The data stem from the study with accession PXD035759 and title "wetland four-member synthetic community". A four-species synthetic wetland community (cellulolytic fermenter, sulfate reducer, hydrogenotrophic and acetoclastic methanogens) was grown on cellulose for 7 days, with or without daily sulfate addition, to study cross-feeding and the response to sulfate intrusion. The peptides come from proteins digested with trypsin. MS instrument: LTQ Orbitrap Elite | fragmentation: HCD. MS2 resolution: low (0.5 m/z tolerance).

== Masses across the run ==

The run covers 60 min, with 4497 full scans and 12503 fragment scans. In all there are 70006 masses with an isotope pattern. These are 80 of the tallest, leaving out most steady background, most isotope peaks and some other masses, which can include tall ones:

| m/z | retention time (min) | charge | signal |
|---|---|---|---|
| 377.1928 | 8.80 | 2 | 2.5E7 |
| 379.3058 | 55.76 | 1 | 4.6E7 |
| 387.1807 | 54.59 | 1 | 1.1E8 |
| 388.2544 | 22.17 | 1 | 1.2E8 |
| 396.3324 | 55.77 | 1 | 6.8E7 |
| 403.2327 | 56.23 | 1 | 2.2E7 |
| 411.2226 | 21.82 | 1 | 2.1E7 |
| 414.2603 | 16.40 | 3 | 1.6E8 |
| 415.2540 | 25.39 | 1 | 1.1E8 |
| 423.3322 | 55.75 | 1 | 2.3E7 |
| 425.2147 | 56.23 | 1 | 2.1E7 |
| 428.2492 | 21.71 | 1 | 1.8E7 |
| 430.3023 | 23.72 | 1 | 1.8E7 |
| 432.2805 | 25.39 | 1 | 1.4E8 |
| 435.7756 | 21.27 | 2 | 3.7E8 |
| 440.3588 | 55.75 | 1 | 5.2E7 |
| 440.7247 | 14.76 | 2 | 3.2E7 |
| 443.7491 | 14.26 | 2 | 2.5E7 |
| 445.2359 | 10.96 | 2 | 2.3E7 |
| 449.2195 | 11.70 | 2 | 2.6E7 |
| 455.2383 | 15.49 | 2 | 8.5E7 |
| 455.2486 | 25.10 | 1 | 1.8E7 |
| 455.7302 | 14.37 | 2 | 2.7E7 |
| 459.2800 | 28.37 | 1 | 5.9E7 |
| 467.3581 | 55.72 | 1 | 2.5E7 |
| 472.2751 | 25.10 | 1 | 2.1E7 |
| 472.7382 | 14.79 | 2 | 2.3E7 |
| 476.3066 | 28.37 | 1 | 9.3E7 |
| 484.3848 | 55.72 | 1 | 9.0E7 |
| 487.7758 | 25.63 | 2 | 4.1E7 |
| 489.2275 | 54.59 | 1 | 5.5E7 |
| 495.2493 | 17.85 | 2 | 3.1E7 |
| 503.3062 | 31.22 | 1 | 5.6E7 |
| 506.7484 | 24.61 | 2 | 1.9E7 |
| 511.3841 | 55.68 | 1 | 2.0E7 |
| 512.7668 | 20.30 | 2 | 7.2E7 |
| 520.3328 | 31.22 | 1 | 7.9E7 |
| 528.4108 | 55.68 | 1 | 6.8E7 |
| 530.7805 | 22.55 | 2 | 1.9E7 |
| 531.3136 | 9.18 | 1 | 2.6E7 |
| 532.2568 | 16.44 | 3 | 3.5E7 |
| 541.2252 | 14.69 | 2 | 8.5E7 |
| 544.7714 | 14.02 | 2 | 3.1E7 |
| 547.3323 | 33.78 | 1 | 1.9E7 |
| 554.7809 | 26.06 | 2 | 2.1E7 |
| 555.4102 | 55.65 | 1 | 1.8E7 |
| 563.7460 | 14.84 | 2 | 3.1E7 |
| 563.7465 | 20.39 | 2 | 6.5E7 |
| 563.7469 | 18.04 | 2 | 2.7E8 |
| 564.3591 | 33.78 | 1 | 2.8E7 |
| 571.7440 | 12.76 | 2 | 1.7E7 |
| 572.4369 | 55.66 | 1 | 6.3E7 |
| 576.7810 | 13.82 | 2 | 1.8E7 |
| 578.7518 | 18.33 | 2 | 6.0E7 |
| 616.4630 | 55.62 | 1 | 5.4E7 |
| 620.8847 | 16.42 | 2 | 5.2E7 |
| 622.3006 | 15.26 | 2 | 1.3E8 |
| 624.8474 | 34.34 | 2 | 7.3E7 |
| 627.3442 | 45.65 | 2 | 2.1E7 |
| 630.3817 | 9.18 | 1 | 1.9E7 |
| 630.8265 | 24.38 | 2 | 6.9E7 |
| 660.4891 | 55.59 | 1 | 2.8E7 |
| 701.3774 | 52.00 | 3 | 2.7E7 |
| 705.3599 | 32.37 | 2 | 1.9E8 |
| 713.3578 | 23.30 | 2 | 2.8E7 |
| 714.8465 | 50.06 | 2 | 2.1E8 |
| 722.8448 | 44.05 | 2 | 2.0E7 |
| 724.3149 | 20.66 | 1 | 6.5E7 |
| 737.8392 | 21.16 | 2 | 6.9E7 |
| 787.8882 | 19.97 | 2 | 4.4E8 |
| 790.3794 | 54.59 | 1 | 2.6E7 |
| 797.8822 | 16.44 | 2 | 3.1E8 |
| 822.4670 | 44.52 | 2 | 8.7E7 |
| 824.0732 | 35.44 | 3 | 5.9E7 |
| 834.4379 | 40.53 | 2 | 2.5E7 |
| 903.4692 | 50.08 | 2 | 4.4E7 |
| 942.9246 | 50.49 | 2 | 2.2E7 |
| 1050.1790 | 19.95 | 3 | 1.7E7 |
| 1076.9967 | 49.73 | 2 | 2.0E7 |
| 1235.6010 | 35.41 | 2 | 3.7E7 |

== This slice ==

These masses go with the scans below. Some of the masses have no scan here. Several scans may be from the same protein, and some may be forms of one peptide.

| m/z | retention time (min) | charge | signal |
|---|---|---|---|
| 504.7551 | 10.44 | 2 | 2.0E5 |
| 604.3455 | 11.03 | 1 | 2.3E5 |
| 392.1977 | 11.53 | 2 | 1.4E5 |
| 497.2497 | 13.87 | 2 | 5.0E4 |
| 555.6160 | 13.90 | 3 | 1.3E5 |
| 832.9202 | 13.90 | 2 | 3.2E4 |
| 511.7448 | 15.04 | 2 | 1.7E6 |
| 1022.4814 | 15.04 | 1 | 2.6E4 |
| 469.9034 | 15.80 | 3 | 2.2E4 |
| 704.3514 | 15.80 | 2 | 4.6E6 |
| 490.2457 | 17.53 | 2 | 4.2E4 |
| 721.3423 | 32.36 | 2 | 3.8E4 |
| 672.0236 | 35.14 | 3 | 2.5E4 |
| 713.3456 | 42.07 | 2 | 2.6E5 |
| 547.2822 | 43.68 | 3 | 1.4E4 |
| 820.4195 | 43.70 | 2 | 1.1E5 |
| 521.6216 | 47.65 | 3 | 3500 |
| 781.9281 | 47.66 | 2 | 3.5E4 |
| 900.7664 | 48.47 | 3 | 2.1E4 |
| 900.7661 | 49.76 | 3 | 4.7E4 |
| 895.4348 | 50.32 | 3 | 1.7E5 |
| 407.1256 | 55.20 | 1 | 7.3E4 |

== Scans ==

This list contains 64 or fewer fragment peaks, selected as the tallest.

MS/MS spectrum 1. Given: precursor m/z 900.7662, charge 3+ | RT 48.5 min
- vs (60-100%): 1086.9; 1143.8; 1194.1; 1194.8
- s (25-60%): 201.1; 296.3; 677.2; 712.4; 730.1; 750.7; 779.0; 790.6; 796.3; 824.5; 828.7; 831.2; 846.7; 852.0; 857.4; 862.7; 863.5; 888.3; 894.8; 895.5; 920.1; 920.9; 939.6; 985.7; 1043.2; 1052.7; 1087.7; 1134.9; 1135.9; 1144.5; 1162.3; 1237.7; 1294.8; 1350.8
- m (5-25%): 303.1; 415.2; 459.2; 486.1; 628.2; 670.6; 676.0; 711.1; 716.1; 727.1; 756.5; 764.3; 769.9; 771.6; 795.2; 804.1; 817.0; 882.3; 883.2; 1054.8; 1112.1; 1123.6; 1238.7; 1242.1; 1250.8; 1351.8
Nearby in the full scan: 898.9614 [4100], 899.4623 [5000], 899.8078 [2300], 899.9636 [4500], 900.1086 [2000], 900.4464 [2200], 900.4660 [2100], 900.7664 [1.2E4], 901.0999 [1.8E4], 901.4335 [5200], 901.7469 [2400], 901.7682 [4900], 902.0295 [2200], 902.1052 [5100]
Matched peaks: 459.2: y4; 677.2: y6 +AM(ox); 824.5: y7 +F; 939.6: y8 +D; 1052.7: y9 +L; 1123.6: y10 +A; 1237.7: y11 +N; 1350.8: y12 +I; 920.1: y17^2+; 985.7: y18^2+ +M; 1043.2: y19^2+ +D; 1086.9: y20^2+ +S; 1143.8: y21^2+ +N; 1194.1: y22^2+ +T; 1250.8: y23^2+ +L; 201.1: b2 +IS; 415.2: b4 +LT; 296.3: b3-H2O; 676.0: y12^2+ or b13^2+; 862.7: b8 or y16^2+; 894.8: parent-H2O^3+; 1238.7: y11 isotope; 1351.8: y12 isotope
Matches: {"ISLTNSDMNSDGDINALDFAM(ox)LKAK": 0.99}
Source protein: cellulase (Ccel_0740, B8I7W1)

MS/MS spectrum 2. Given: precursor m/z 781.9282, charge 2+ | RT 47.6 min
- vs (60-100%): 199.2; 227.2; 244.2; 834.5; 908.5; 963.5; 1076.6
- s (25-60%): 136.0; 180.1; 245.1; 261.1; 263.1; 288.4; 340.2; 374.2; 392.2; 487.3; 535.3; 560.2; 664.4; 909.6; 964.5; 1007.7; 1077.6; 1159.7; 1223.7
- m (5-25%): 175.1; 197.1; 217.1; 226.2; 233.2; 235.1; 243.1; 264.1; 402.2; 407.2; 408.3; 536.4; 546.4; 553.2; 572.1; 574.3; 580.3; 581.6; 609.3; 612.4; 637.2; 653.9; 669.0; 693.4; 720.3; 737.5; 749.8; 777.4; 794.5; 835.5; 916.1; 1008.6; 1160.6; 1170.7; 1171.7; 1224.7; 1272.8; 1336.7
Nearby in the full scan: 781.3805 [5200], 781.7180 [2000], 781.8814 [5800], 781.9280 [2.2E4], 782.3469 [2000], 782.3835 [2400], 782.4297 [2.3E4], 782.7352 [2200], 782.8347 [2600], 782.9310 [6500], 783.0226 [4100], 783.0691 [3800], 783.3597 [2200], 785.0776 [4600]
Matched peaks: 244.2: y2 +PK; 407.2: y3 +Y; 535.3: y4 +Q; 664.4: y5 +E; 777.4: y6 +I; 834.5: y7 +G; 963.5: y8 +E; 1076.6: y9 +I; 1223.7: y10 +M(ox); 612.4: y10^2+; 1336.7: y11 +I; 669.0: y11^2+; 227.2: b2 +LL; 340.2: b3 +I; 487.3: b4 +M(ox); 226.2: y2-H2O; 199.2: a2; 136.0: imm. Y; 835.5: y7 isotope; 964.5: y8 isotope; 1077.6: y9 isotope; 1224.7: y10 isotope
Matches: {"LLIM(ox)IEGIEQYPK": 0.99}
Source protein: cellulase (Ccel_0740, B8I7W1)

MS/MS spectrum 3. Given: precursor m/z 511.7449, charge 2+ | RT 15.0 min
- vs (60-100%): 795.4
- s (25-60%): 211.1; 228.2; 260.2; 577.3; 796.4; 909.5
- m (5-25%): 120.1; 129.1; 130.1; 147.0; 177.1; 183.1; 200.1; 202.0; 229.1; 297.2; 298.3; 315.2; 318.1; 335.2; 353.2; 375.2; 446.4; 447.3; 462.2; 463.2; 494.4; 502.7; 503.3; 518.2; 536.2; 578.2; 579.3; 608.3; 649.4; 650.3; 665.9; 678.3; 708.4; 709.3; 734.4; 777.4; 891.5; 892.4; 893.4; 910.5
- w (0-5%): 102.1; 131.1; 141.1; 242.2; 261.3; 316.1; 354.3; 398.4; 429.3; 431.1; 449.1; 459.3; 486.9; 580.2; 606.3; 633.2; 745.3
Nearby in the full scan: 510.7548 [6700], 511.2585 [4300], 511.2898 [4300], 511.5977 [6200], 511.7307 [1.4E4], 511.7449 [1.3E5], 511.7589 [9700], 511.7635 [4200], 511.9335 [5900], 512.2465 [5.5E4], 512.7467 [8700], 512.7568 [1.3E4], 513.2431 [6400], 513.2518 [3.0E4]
Matched peaks: 147.0: y1 +K; 260.2: y2 +I; 375.2: y3 +D; 462.2: y4 +S; 577.3: y5 +D; 708.4: y6 +M; 795.4: y7 +S; 909.5: y8 +N; 228.2: b2 +LN; 315.2: b3 +S; 129.1: y1-H2O; 242.2: y2-H2O; 777.4: y7-H2O; 891.5: y8-H2O; 892.4: y8-NH3; 211.1: b2-NH3; 297.2: b3-H2O; 298.3: b3-NH3; 745.3: b7-H2O; 200.1: a2; 446.4: y8-H2O^2+ or b4; 463.2: y4 isotope; 578.2: y5 isotope; 709.3: y6 isotope; 796.4: y7 isotope; 893.4: y8-NH3 isotope; 910.5: y8 isotope
Matches: {"LNSMDSDIK": 0.99}
Source protein: Ribose ABC transporter permease component (Ccel_0821, B8I8G6)

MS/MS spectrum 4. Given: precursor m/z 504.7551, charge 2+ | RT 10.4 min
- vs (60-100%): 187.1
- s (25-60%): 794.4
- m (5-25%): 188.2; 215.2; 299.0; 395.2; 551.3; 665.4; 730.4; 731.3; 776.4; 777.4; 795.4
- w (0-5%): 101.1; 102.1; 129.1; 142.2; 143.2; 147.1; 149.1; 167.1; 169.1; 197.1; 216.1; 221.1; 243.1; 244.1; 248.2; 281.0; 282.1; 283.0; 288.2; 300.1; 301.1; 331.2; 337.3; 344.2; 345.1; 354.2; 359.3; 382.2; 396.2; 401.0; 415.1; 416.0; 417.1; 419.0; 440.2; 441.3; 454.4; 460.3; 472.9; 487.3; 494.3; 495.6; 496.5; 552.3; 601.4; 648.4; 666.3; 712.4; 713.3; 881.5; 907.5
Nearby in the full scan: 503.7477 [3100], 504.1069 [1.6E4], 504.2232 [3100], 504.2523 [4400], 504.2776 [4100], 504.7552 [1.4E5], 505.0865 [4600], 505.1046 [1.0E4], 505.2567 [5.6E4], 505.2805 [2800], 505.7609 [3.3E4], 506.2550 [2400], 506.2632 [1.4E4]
Matched peaks: 147.1: y1 +K; 248.2: y2 +T; 395.2: y3 +M(ox); 551.3: y5 +GV; 665.4: y6 +N; 794.4: y7 +E; 454.4: y8^2+ +I; 215.2: b2 +TI; 344.2: b3 +E; 129.1: y1-H2O; 776.4: y7-H2O; 440.2: b4-H2O; 187.1: a2; 487.3: a5; 396.2: y3 isotope; 552.3: y5 isotope; 666.3: y6 isotope; 795.4: y7 isotope
Matches: {"TIENGVM(ox)TK": 0.99}
Source protein: Isocitrate dehydrogenase [NADP] (Ccel_2576, B8I6R2)

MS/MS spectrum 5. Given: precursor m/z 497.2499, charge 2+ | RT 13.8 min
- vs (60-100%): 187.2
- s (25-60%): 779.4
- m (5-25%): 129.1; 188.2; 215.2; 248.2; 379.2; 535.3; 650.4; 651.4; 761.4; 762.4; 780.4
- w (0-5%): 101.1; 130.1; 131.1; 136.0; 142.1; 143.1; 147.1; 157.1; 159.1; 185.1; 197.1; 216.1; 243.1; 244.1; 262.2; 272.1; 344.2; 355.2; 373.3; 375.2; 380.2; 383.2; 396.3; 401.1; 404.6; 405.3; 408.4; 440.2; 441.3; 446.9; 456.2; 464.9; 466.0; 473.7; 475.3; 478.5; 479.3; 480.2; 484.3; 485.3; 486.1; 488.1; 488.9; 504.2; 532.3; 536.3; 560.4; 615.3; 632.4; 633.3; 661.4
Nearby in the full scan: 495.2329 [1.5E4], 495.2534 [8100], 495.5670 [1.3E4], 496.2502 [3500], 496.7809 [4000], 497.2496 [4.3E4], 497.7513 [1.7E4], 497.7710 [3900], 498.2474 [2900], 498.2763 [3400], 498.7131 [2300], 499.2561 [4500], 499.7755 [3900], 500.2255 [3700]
Compared with scan 4, the neutral mass is about 15.01 Da lighter. Recurring here: scan 4's b2, y1 and y2. Moved by the same mass: that scan's y6 to 650.4, y7 to 779.4.
Matched peaks: 147.1: y1 +K; 248.2: y2 +T; 379.2: y3 +M; 535.3: y5 +GV; 650.4: y6 +N(deam); 779.4: y7 +E; 215.2: b2 +TI; 615.3: b6; 129.1: y1-H2O; 632.4: y6-H2O; 761.4: y7-H2O; 187.2: a2; 380.2: y3 isotope; 536.3: y5 isotope; 651.4: y6 isotope; 780.4: y7 isotope
Matches: {"TIEN(deam)GVMTK": 0.90}
Source protein: Isocitrate dehydrogenase [NADP] (Ccel_2576, B8I6R2)

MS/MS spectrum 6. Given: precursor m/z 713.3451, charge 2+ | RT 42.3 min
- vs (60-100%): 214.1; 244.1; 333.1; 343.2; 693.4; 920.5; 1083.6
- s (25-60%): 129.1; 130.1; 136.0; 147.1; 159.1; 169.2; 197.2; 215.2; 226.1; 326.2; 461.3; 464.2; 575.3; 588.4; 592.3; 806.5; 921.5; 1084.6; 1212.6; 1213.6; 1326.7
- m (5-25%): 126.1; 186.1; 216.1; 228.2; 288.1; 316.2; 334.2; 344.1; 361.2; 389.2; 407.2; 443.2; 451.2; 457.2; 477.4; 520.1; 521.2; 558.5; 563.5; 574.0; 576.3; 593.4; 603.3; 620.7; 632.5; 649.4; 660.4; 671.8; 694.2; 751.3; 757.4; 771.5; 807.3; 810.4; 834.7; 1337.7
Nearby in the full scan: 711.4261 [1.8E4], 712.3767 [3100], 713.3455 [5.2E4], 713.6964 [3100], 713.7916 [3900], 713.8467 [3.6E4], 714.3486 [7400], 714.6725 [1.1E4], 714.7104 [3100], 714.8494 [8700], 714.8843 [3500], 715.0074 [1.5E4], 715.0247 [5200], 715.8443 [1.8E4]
Matched peaks: 147.1: y1 +K; 333.1: y2 +W; 464.2: y3 +M; 592.3: y4 +Q; 693.4: y5 +T; 806.5: y6 +L; 920.5: y7 +N; 1083.6: y8 +Y; 1212.6: y9 +E; 1326.7: y10 +N; 214.1: b2 +VN; 343.2: b3 +E; 129.1: y1-H2O; 316.2: y2-NH3; 575.3: y4-NH3; 197.2: b2-NH3; 326.2: b3-NH3; 603.3: b5-NH3; 186.1: a2; 136.0: imm. Y; 159.1: imm. W; 593.4: y4 isotope; 807.3: y6 isotope; 921.5: y7 isotope; 1084.6: y8 isotope; 1213.6: y9 isotope
Matches: {"VNEYNLTQMWK": 0.99}
Source protein: Isocitrate dehydrogenase [NADP] (Ccel_2576, B8I6R2)

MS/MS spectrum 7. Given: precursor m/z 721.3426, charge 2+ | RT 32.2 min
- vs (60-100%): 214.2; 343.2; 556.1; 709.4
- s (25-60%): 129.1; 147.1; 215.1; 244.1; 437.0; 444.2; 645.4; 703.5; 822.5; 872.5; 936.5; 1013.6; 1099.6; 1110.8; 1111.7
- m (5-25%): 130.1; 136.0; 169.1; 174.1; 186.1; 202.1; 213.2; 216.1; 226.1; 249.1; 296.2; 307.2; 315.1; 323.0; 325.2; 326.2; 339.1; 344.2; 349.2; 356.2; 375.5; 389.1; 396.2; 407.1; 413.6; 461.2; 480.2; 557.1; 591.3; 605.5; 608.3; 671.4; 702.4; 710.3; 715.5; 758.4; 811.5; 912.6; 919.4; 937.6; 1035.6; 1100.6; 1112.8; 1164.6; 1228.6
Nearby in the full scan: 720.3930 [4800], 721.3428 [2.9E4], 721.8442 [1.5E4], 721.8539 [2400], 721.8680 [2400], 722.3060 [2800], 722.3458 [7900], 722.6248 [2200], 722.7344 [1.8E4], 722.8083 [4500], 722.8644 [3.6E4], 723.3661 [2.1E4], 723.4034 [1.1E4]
Compared with scan 6, the neutral mass is about 15.99 Da heavier. Shared peaks include that scan's b2, b3 and y1. Shifted by that mass: scan 6's y3 to 480.2, y4 to 608.3, y5 to 709.4, y6 to 822.5, y7 to 936.5.
Matched peaks: 147.1: y1 +K; 480.2: y3 +M(ox)W; 608.3: y4 +Q; 709.4: y5 +T; 822.5: y6 +L; 936.5: y7 +N; 1099.6: y8 +Y; 1228.6: y9 +E; 214.2: b2 +VN; 343.2: b3 +E; 129.1: y1-H2O; 591.3: y4-NH3; 919.4: y7-NH3; 325.2: b3-H2O; 326.2: b3-NH3; 715.5: b6-H2O; 186.1: a2; 315.1: a3 or y2-H2O; 136.0: imm. Y; 710.3: y5 isotope; 937.6: y7 isotope; 1100.6: y8 isotope
Matches: {"VNEYNLTQM(ox)WK": 0.95}
Source protein: Isocitrate dehydrogenase [NADP] (Ccel_2576, B8I6R2)

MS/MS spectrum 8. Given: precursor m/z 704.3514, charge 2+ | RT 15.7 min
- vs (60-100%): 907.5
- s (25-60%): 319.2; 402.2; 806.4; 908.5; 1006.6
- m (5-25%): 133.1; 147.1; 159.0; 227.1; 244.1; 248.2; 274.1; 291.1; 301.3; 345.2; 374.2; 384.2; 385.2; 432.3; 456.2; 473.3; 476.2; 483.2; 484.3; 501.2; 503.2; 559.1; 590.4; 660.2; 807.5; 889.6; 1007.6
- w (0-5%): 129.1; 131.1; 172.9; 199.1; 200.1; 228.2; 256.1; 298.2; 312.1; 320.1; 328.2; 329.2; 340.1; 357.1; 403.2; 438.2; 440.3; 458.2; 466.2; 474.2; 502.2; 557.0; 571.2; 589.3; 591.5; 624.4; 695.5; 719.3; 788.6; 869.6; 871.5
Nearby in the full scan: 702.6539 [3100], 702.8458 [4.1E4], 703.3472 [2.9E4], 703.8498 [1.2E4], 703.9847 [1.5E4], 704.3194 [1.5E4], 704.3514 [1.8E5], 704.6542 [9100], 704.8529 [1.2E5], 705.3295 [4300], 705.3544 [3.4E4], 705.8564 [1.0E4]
Matched peaks: 147.1: y1 +K; 248.2: y2 +T; 319.2: y3 +A; 432.3: y4 +I; 590.4: y6 +SA; 806.4: y8 +TD; 907.5: y9 +T; 1006.6: y10 +V; 159.0: b2 +TG; 274.1: b3 +D; 402.2: b4 +Q; 501.2: b5 +V; 129.1: y1-H2O; 301.3: y3-H2O; 559.1: y11-H2O^2+; 256.1: b3-H2O; 384.2: b4-H2O; 385.2: b4-NH3; 483.2: b5-H2O; 484.3: b5-NH3; 131.1: a2; 374.2: a4; 473.3: a5; 403.2: b4 isotope; 502.2: b5 isotope; 591.5: y6 isotope; 807.5: y8 isotope; 908.5: y9 isotope; 1007.6: y10 isotope
Matches: {"TGDQVTTDSAIATK": 0.99}
Source protein: Isocitrate dehydrogenase [NADP] (Ccel_2576, B8I6R2)

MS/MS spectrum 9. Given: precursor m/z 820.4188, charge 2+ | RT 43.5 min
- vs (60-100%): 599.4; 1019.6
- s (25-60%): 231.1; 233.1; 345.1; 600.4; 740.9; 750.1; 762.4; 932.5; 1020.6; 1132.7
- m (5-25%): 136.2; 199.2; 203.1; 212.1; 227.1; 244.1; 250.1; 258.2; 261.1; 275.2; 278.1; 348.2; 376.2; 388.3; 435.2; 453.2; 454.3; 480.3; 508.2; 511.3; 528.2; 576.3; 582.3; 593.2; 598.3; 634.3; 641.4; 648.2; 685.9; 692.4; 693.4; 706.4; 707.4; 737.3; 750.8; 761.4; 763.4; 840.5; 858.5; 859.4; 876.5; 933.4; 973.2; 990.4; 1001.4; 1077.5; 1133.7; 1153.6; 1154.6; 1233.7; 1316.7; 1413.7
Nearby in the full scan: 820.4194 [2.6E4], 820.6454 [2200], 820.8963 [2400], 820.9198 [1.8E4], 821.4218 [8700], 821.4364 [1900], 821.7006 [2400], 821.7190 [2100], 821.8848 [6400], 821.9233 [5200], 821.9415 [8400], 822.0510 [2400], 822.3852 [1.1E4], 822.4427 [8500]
Matched peaks: 275.2: y2 +QK; 388.3: y3 +L; 599.4: y5 +PN; 762.4: y6 +Y; 932.5: y8 +GL; 1019.6: y9 +S; 1132.7: y10 +L; 231.1: b2 +TE; 345.1: b3 +N; 508.2: b4 +Y; 258.2: y2-NH3; 582.3: y5-NH3; 858.5: y7-NH3; 203.1: a2; 480.3: a4; 136.2: imm. Y; 600.4: y5 isotope; 763.4: y6 isotope; 933.4: y8 isotope; 1020.6: y9 isotope; 1133.7: y10 isotope
Matches: {"TENYLSGLYPNLQK": 0.99}
Source protein: Aspartate--ammonia ligase (asnA, B8I6R1)

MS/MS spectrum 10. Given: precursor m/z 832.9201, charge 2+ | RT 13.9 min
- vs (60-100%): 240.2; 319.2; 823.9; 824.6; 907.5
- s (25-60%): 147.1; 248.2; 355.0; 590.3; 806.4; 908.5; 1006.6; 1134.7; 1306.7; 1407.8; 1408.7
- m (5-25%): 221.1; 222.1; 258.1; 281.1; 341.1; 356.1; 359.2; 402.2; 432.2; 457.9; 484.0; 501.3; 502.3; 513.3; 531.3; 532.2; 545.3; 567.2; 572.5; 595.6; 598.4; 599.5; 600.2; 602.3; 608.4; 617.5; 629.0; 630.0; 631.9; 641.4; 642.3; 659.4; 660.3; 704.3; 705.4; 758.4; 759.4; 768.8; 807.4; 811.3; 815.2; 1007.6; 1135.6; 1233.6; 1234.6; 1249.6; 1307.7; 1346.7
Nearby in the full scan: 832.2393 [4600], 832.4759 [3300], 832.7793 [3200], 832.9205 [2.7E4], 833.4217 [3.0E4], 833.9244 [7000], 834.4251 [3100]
Relative to scan 8, the neutral mass is about 257.14 Da heavier. Recurring here: that scan's y1, y2, y3, y4, y6, y8, y9 and y10. Moved by the same mass: that scan's b3 to 531.3 (b5 here), b4 to 659.4 (b6 here), b5 to 758.4 (b7 here).
Matched peaks: 147.1: y1 +K; 248.2: y2 +T; 319.2: y3 +A; 432.2: y4 +I; 590.3: y6 +SA; 705.4: y7 +D; 806.4: y8 +T; 907.5: y9 +T; 1006.6: y10 +V; 1134.7: y11 +Q; 1249.6: y12 +D; 1306.7: y13 +G; 1407.8: y14 +T; 258.1: b2 +EK; 359.2: b3 +T; 531.3: b5 +GD; 659.4: b6 +Q; 758.4: b7 +V; 1233.6: b12; 617.5: b12^2+; 1346.7: b13 +I; 240.2: b2-H2O; 513.3: b5-H2O; 641.4: b6-H2O; 642.3: b6-NH3; 823.9: parent-H2O^2+; 807.4: y8 isotope; 908.5: y9 isotope; 1007.6: y10 isotope; 1135.6: y11 isotope; 1307.7: y13 isotope; 1408.7: y14 isotope
Matches: {"EKTGDQVTTDSAIATK": 0.99}
Source protein: Isocitrate dehydrogenase [NADP] (Ccel_2576, B8I6R2)

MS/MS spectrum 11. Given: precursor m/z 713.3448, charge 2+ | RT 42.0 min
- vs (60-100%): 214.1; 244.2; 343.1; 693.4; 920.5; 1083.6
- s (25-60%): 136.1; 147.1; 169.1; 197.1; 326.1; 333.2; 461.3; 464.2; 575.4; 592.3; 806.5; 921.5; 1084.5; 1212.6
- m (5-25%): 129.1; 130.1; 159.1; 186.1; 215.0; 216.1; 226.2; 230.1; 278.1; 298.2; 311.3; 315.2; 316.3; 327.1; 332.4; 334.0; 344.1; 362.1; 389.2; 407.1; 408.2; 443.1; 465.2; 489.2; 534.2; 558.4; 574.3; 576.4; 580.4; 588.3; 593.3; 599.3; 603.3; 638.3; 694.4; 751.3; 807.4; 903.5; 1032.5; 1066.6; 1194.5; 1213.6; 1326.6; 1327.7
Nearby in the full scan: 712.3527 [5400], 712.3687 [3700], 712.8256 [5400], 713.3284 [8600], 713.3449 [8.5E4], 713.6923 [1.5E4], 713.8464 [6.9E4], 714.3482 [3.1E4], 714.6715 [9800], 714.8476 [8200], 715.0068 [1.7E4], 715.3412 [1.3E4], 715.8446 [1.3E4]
The same precursor as scan 6 and at about the same time. Shared peaks include that scan's y3, y4, y5, y6, y7, y8, y9 and y10.
Matched peaks: 147.1: y1 +K; 333.2: y2 +W; 464.2: y3 +M; 592.3: y4 +Q; 693.4: y5 +T; 806.5: y6 +L; 920.5: y7 +N; 1083.6: y8 +Y; 1212.6: y9 +E; 1326.6: y10 +N; 214.1: b2 +VN; 343.1: b3 +E; 129.1: y1-H2O; 574.3: y4-H2O; 1194.5: y9-H2O; 197.1: b2-NH3; 326.1: b3-NH3; 489.2: b4-NH3; 186.1: a2; 315.2: a3 or y2-H2O; 136.1: imm. Y; 159.1: imm. W; 465.2: y3 isotope; 593.3: y4 isotope; 694.4: y5 isotope; 807.4: y6 isotope; 921.5: y7 isotope; 1084.5: y8 isotope; 1213.6: y9 isotope; 1327.7: y10 isotope
Matches: {"VNEYNLTQMWK": 0.99}
Source protein: Isocitrate dehydrogenase [NADP] (Ccel_2576, B8I6R2)

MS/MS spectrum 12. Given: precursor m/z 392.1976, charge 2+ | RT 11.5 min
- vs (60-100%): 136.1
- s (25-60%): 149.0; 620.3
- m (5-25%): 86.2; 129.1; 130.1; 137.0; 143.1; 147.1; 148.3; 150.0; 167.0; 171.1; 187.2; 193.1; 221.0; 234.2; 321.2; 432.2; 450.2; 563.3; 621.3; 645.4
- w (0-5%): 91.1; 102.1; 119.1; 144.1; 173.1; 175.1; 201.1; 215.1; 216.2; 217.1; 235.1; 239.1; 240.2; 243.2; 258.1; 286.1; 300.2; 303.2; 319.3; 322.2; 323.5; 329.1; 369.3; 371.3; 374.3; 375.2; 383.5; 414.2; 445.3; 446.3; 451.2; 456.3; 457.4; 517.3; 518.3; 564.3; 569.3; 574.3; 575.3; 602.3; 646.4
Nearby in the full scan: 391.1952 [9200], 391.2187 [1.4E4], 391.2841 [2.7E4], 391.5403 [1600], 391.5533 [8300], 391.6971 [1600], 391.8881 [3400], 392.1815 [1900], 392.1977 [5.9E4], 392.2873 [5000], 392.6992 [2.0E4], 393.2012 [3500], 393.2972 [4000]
Matched peaks: 147.1: y1 +K; 234.2: y2 +S; 321.2: y3 +S; 450.2: y4 +E; 563.3: y5 +L; 620.3: y6 +G; 221.0: b2 +YG; 129.1: y1-H2O; 216.2: y2-H2O; 303.2: y3-H2O; 432.2: y4-H2O; 602.3: y6-H2O; 193.1: a2; 86.2: imm. L/I; 451.2: y4 isotope; 564.3: y5 isotope; 621.3: y6 isotope
Matches: {"YGLESSK": 0.99}
Source protein: Uncharacterized protein (Ccel_1291, B8I0S2)

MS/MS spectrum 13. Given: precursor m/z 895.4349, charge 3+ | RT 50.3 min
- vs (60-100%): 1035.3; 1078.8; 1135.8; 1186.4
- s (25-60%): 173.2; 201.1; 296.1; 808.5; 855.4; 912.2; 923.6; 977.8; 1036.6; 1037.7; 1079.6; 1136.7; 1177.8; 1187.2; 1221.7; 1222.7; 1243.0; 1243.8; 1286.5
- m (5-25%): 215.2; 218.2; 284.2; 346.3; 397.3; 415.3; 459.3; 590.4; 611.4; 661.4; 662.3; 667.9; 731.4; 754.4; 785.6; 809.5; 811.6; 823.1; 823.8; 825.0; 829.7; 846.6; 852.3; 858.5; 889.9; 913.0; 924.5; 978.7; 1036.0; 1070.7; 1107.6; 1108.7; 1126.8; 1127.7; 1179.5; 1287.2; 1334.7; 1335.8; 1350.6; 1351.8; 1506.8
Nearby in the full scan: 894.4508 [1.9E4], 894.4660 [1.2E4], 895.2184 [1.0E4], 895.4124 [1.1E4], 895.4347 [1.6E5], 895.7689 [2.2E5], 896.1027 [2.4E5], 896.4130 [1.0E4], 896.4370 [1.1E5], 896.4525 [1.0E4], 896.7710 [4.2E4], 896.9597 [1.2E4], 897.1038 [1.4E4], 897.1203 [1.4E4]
Compared with scan 1, this peptide measures about 15.99 Da lighter. The peaks in common include scan 1's b2, b4 and y4. Shifted by that mass: that scan's y6 to 661.4, y7 to 808.5, y8 to 923.6, y9 to 1036.6, y10 to 1107.6.
Matched peaks: 218.2: y2 +AK; 346.3: y3 +K; 459.3: y4 +L; 590.4: y5 +M; 661.4: y6 +A; 808.5: y7 +F; 923.6: y8 +D; 1036.6: y9 +L; 1107.6: y10 +A; 1221.7: y11 +N; 611.4: y11^2+; 1334.7: y12 +I; 667.9: y12^2+; 1506.8: y14 +GD; 811.6: y15^2+ +D; 855.4: y16^2+ +S; 912.2: y17^2+ +N; 977.8: y18^2+ +M; 1035.3: y19^2+ +D; 1078.8: y20^2+ +S; 1135.8: y21^2+ +N; 1186.4: y22^2+ +T; 1243.0: y23^2+ +L; 1286.5: y24^2+ +S; 201.1: b2 +IS; 415.3: b4 +LT; 731.4: b7 +NSD; 1350.6: b13; 825.0: b16^2+ +INA; 397.3: b4-H2O; 173.2: a2; 296.1: b3-H2O or y5^2+; 809.5: y7 isotope; 924.5: y8 isotope; 1037.7: y9 isotope; 1108.7: y10 isotope; 1222.7: y11 isotope; 1335.8: y12 isotope; 1351.8: b13 isotope
Matches: {"ISLTNSDMNSDGDINALDFAMLKAK": 0.99}
Source protein: cellulase (Ccel_0740, B8I7W1)

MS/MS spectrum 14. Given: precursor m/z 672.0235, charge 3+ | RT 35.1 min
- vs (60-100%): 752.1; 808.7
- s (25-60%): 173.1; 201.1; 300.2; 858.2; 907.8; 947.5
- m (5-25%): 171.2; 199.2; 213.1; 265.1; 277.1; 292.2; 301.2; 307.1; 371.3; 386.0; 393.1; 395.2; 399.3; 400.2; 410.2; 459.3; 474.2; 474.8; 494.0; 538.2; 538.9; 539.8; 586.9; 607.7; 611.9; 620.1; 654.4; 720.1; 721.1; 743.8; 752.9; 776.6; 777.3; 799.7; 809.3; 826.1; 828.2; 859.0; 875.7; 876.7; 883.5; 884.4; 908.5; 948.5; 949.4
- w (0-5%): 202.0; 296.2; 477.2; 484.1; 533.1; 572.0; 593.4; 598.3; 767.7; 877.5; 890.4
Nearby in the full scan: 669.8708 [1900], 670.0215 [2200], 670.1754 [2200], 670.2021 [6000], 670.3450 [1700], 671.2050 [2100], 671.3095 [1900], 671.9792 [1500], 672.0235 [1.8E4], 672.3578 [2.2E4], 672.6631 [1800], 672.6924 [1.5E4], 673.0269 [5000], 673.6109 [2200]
Matched peaks: 593.4: y5; 947.5: y8 +PQE; 474.2: y8^2+; 538.2: y9^2+ +K; 620.1: y10^2+ +Y; 752.1: y12^2+ +YT; 808.7: y13^2+ +L; 858.2: y14^2+ +V; 907.8: y15^2+ +V; 201.1: b2 +SI; 300.2: b3 +V; 399.3: b4 +V; 776.6: b7 +LYT; 173.1: a2; 371.3: a4; 400.2: b4 isotope; 948.5: y8 isotope
Matches: {"SIVVLYTYKPQEEAM(ox)VK": 0.99}
Source protein: Penicillin-binding protein transpeptidase (Ccel_0478, B8I6G8)

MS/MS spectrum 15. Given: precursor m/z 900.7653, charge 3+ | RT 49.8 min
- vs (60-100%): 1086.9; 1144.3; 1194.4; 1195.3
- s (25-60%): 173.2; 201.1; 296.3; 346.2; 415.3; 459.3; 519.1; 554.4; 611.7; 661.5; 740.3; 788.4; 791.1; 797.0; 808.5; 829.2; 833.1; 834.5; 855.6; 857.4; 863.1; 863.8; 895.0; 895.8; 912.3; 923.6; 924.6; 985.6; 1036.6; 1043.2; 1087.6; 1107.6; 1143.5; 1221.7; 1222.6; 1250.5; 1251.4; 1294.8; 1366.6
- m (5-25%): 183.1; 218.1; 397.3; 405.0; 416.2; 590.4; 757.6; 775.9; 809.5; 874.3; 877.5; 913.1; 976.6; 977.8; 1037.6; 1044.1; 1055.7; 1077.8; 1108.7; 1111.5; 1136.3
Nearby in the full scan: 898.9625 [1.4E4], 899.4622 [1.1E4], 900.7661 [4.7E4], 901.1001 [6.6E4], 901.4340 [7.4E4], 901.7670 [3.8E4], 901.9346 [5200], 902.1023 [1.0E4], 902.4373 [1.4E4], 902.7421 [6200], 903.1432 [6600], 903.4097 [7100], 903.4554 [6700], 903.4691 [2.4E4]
The same precursor as scan 1. A modification may sit on another residue here, which would move the fragments between the two sites. Shared peaks include scan 1's b2, b4, y4, y18^2+, y19^2+, y20^2+, y21^2+ and y23^2+.
Matched peaks: 218.1: y2 +AK; 346.2: y3 +K; 459.3: y4 +L; 590.4: y5 +M; 661.5: y6 +A; 808.5: y7 +F; 405.0: y7^2+; 923.6: y8 +D; 1036.6: y9 +L; 519.1: y9^2+; 1107.6: y10 +A; 554.4: y10^2+; 1221.7: y11 +N; 912.3: y17^2+; 985.6: y18^2+ +M(ox); 1043.2: y19^2+ +D; 1086.9: y20^2+ +S; 1143.5: y21^2+ +N; 1250.5: y23^2+ +LT; 834.5: y23^3+; 863.1: y24^3+ +S; 201.1: b2 +IS; 415.3: b4 +LT; 1366.6: b13; 740.3: b14^2+ +I; 833.1: b16^2+ +NA; 976.6: y18-H2O^2+; 183.1: b2-H2O; 397.3: b4-H2O; 788.4: b15-H2O^2+; 173.2: a2; 1194.4: y22^2+ or b11; 895.0: parent-H2O^3+; 809.5: y7 isotope; 924.6: y8 isotope; 1037.6: y9 isotope; 1108.7: y10 isotope; 1222.6: y11 isotope
Matches: {"ISLTNSDM(ox)NSDGDINALDFAMLKAK": 0.99}
Source protein: cellulase (Ccel_0740, B8I7W1)

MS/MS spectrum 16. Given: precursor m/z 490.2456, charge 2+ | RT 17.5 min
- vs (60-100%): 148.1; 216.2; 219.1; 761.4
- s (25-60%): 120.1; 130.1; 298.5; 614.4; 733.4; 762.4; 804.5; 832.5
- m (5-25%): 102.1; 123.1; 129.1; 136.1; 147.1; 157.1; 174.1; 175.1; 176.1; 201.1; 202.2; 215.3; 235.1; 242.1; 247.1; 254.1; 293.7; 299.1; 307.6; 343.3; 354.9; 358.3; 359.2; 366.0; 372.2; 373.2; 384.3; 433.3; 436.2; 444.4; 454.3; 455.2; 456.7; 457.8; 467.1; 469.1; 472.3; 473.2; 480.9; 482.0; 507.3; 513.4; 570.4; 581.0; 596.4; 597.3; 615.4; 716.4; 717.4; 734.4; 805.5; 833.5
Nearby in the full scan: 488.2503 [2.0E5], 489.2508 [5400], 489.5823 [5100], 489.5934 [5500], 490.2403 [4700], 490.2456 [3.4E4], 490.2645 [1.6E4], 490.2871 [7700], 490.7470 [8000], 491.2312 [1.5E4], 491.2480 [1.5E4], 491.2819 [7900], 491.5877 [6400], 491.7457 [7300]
Matched peaks: 148.1: y1 +E; 219.1: y2 +A; 384.3: b3 +RIN; 513.4: b4 +E; 614.4: b5 +T; 761.4: b6 +F; 832.5: b7 +A; 130.1: y1-H2O; 201.1: y2-H2O; 129.1: a1; 242.1: a2; 733.4: a6; 596.4: y5 or b5-H2O; 120.1: imm. F; 615.4: b5 isotope; 762.4: b6 isotope; 833.5: b7 isotope
Matches: {"RINETFAE": 0.98}
Source protein: Aminotransferase class V (Ccel_1684, B8I2P2)

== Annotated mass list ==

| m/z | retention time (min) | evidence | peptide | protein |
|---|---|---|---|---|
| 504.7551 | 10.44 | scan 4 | TIENGVM(ox)TK | Isocitrate dehydrogenase [NADP] (B8I6R2) |
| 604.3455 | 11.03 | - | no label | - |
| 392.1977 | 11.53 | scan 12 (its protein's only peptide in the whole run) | YGLESSK | Uncharacterized protein (B8I0S2) (rests on one peptide) |
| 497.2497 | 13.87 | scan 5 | TIEN(deam)GVMTK | Isocitrate dehydrogenase [NADP] (B8I6R2) |
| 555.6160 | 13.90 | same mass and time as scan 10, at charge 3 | EKTGDQVTTDSAIATK | Isocitrate dehydrogenase [NADP] (B8I6R2) |
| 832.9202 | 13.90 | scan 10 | EKTGDQVTTDSAIATK | Isocitrate dehydrogenase [NADP] (B8I6R2) |
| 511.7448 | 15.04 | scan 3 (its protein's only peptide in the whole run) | LNSMDSDIK | Ribose ABC transporter permease component (B8I8G6) (rests on one peptide) |
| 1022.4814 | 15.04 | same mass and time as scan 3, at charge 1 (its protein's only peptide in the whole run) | LNSMDSDIK | Ribose ABC transporter permease component (B8I8G6) (rests on one peptide) |
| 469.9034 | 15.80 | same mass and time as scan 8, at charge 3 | TGDQVTTDSAIATK | Isocitrate dehydrogenase [NADP] (B8I6R2) |
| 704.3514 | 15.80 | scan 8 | TGDQVTTDSAIATK | Isocitrate dehydrogenase [NADP] (B8I6R2) |
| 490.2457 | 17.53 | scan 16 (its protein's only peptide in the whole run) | RINETFAE | Aminotransferase class V (B8I2P2) (rests on one peptide) |
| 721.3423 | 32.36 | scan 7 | VNEYNLTQM(ox)WK | Isocitrate dehydrogenase [NADP] (B8I6R2) |
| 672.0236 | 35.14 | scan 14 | SIVVLYTYKPQEEAM(ox)VK | Penicillin-binding protein transpeptidase (B8I6G8) |
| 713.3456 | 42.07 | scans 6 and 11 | VNEYNLTQMWK | Isocitrate dehydrogenase [NADP] (B8I6R2) |
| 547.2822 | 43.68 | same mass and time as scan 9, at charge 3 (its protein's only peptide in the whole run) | TENYLSGLYPNLQK | asnA (rests on one peptide) |
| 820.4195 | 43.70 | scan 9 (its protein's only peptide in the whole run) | TENYLSGLYPNLQK | asnA (rests on one peptide) |
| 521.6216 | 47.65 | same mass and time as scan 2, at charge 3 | LLIM(ox)IEGIEQYPK | cellulase (B8I7W1) |
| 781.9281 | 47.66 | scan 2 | LLIM(ox)IEGIEQYPK | cellulase (B8I7W1) |
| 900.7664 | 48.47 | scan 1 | ISLTNSDMNSDGDINALDFAM(ox)LKAK | cellulase (B8I7W1) |
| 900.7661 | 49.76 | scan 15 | ISLTNSDM(ox)NSDGDINALDFAMLKAK | cellulase (B8I7W1) |
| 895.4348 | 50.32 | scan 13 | ISLTNSDMNSDGDINALDFAMLKAK | cellulase (B8I7W1) |
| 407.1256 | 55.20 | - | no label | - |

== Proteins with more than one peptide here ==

- Scans 1, 2, 13 and 15: 2 peptides of cellulase (Ccel_0740, B8I7W1). These scans cover residues 265-277 and 506-530 of its 534 residues.
- Scans 4, 5, 6, 7, 8, 10 and 11: 4 peptides of Isocitrate dehydrogenase [NADP] (Ccel_2576, B8I6R2). These scans cover residues 50-65, 83-93 and 363-371 of its 402 residues.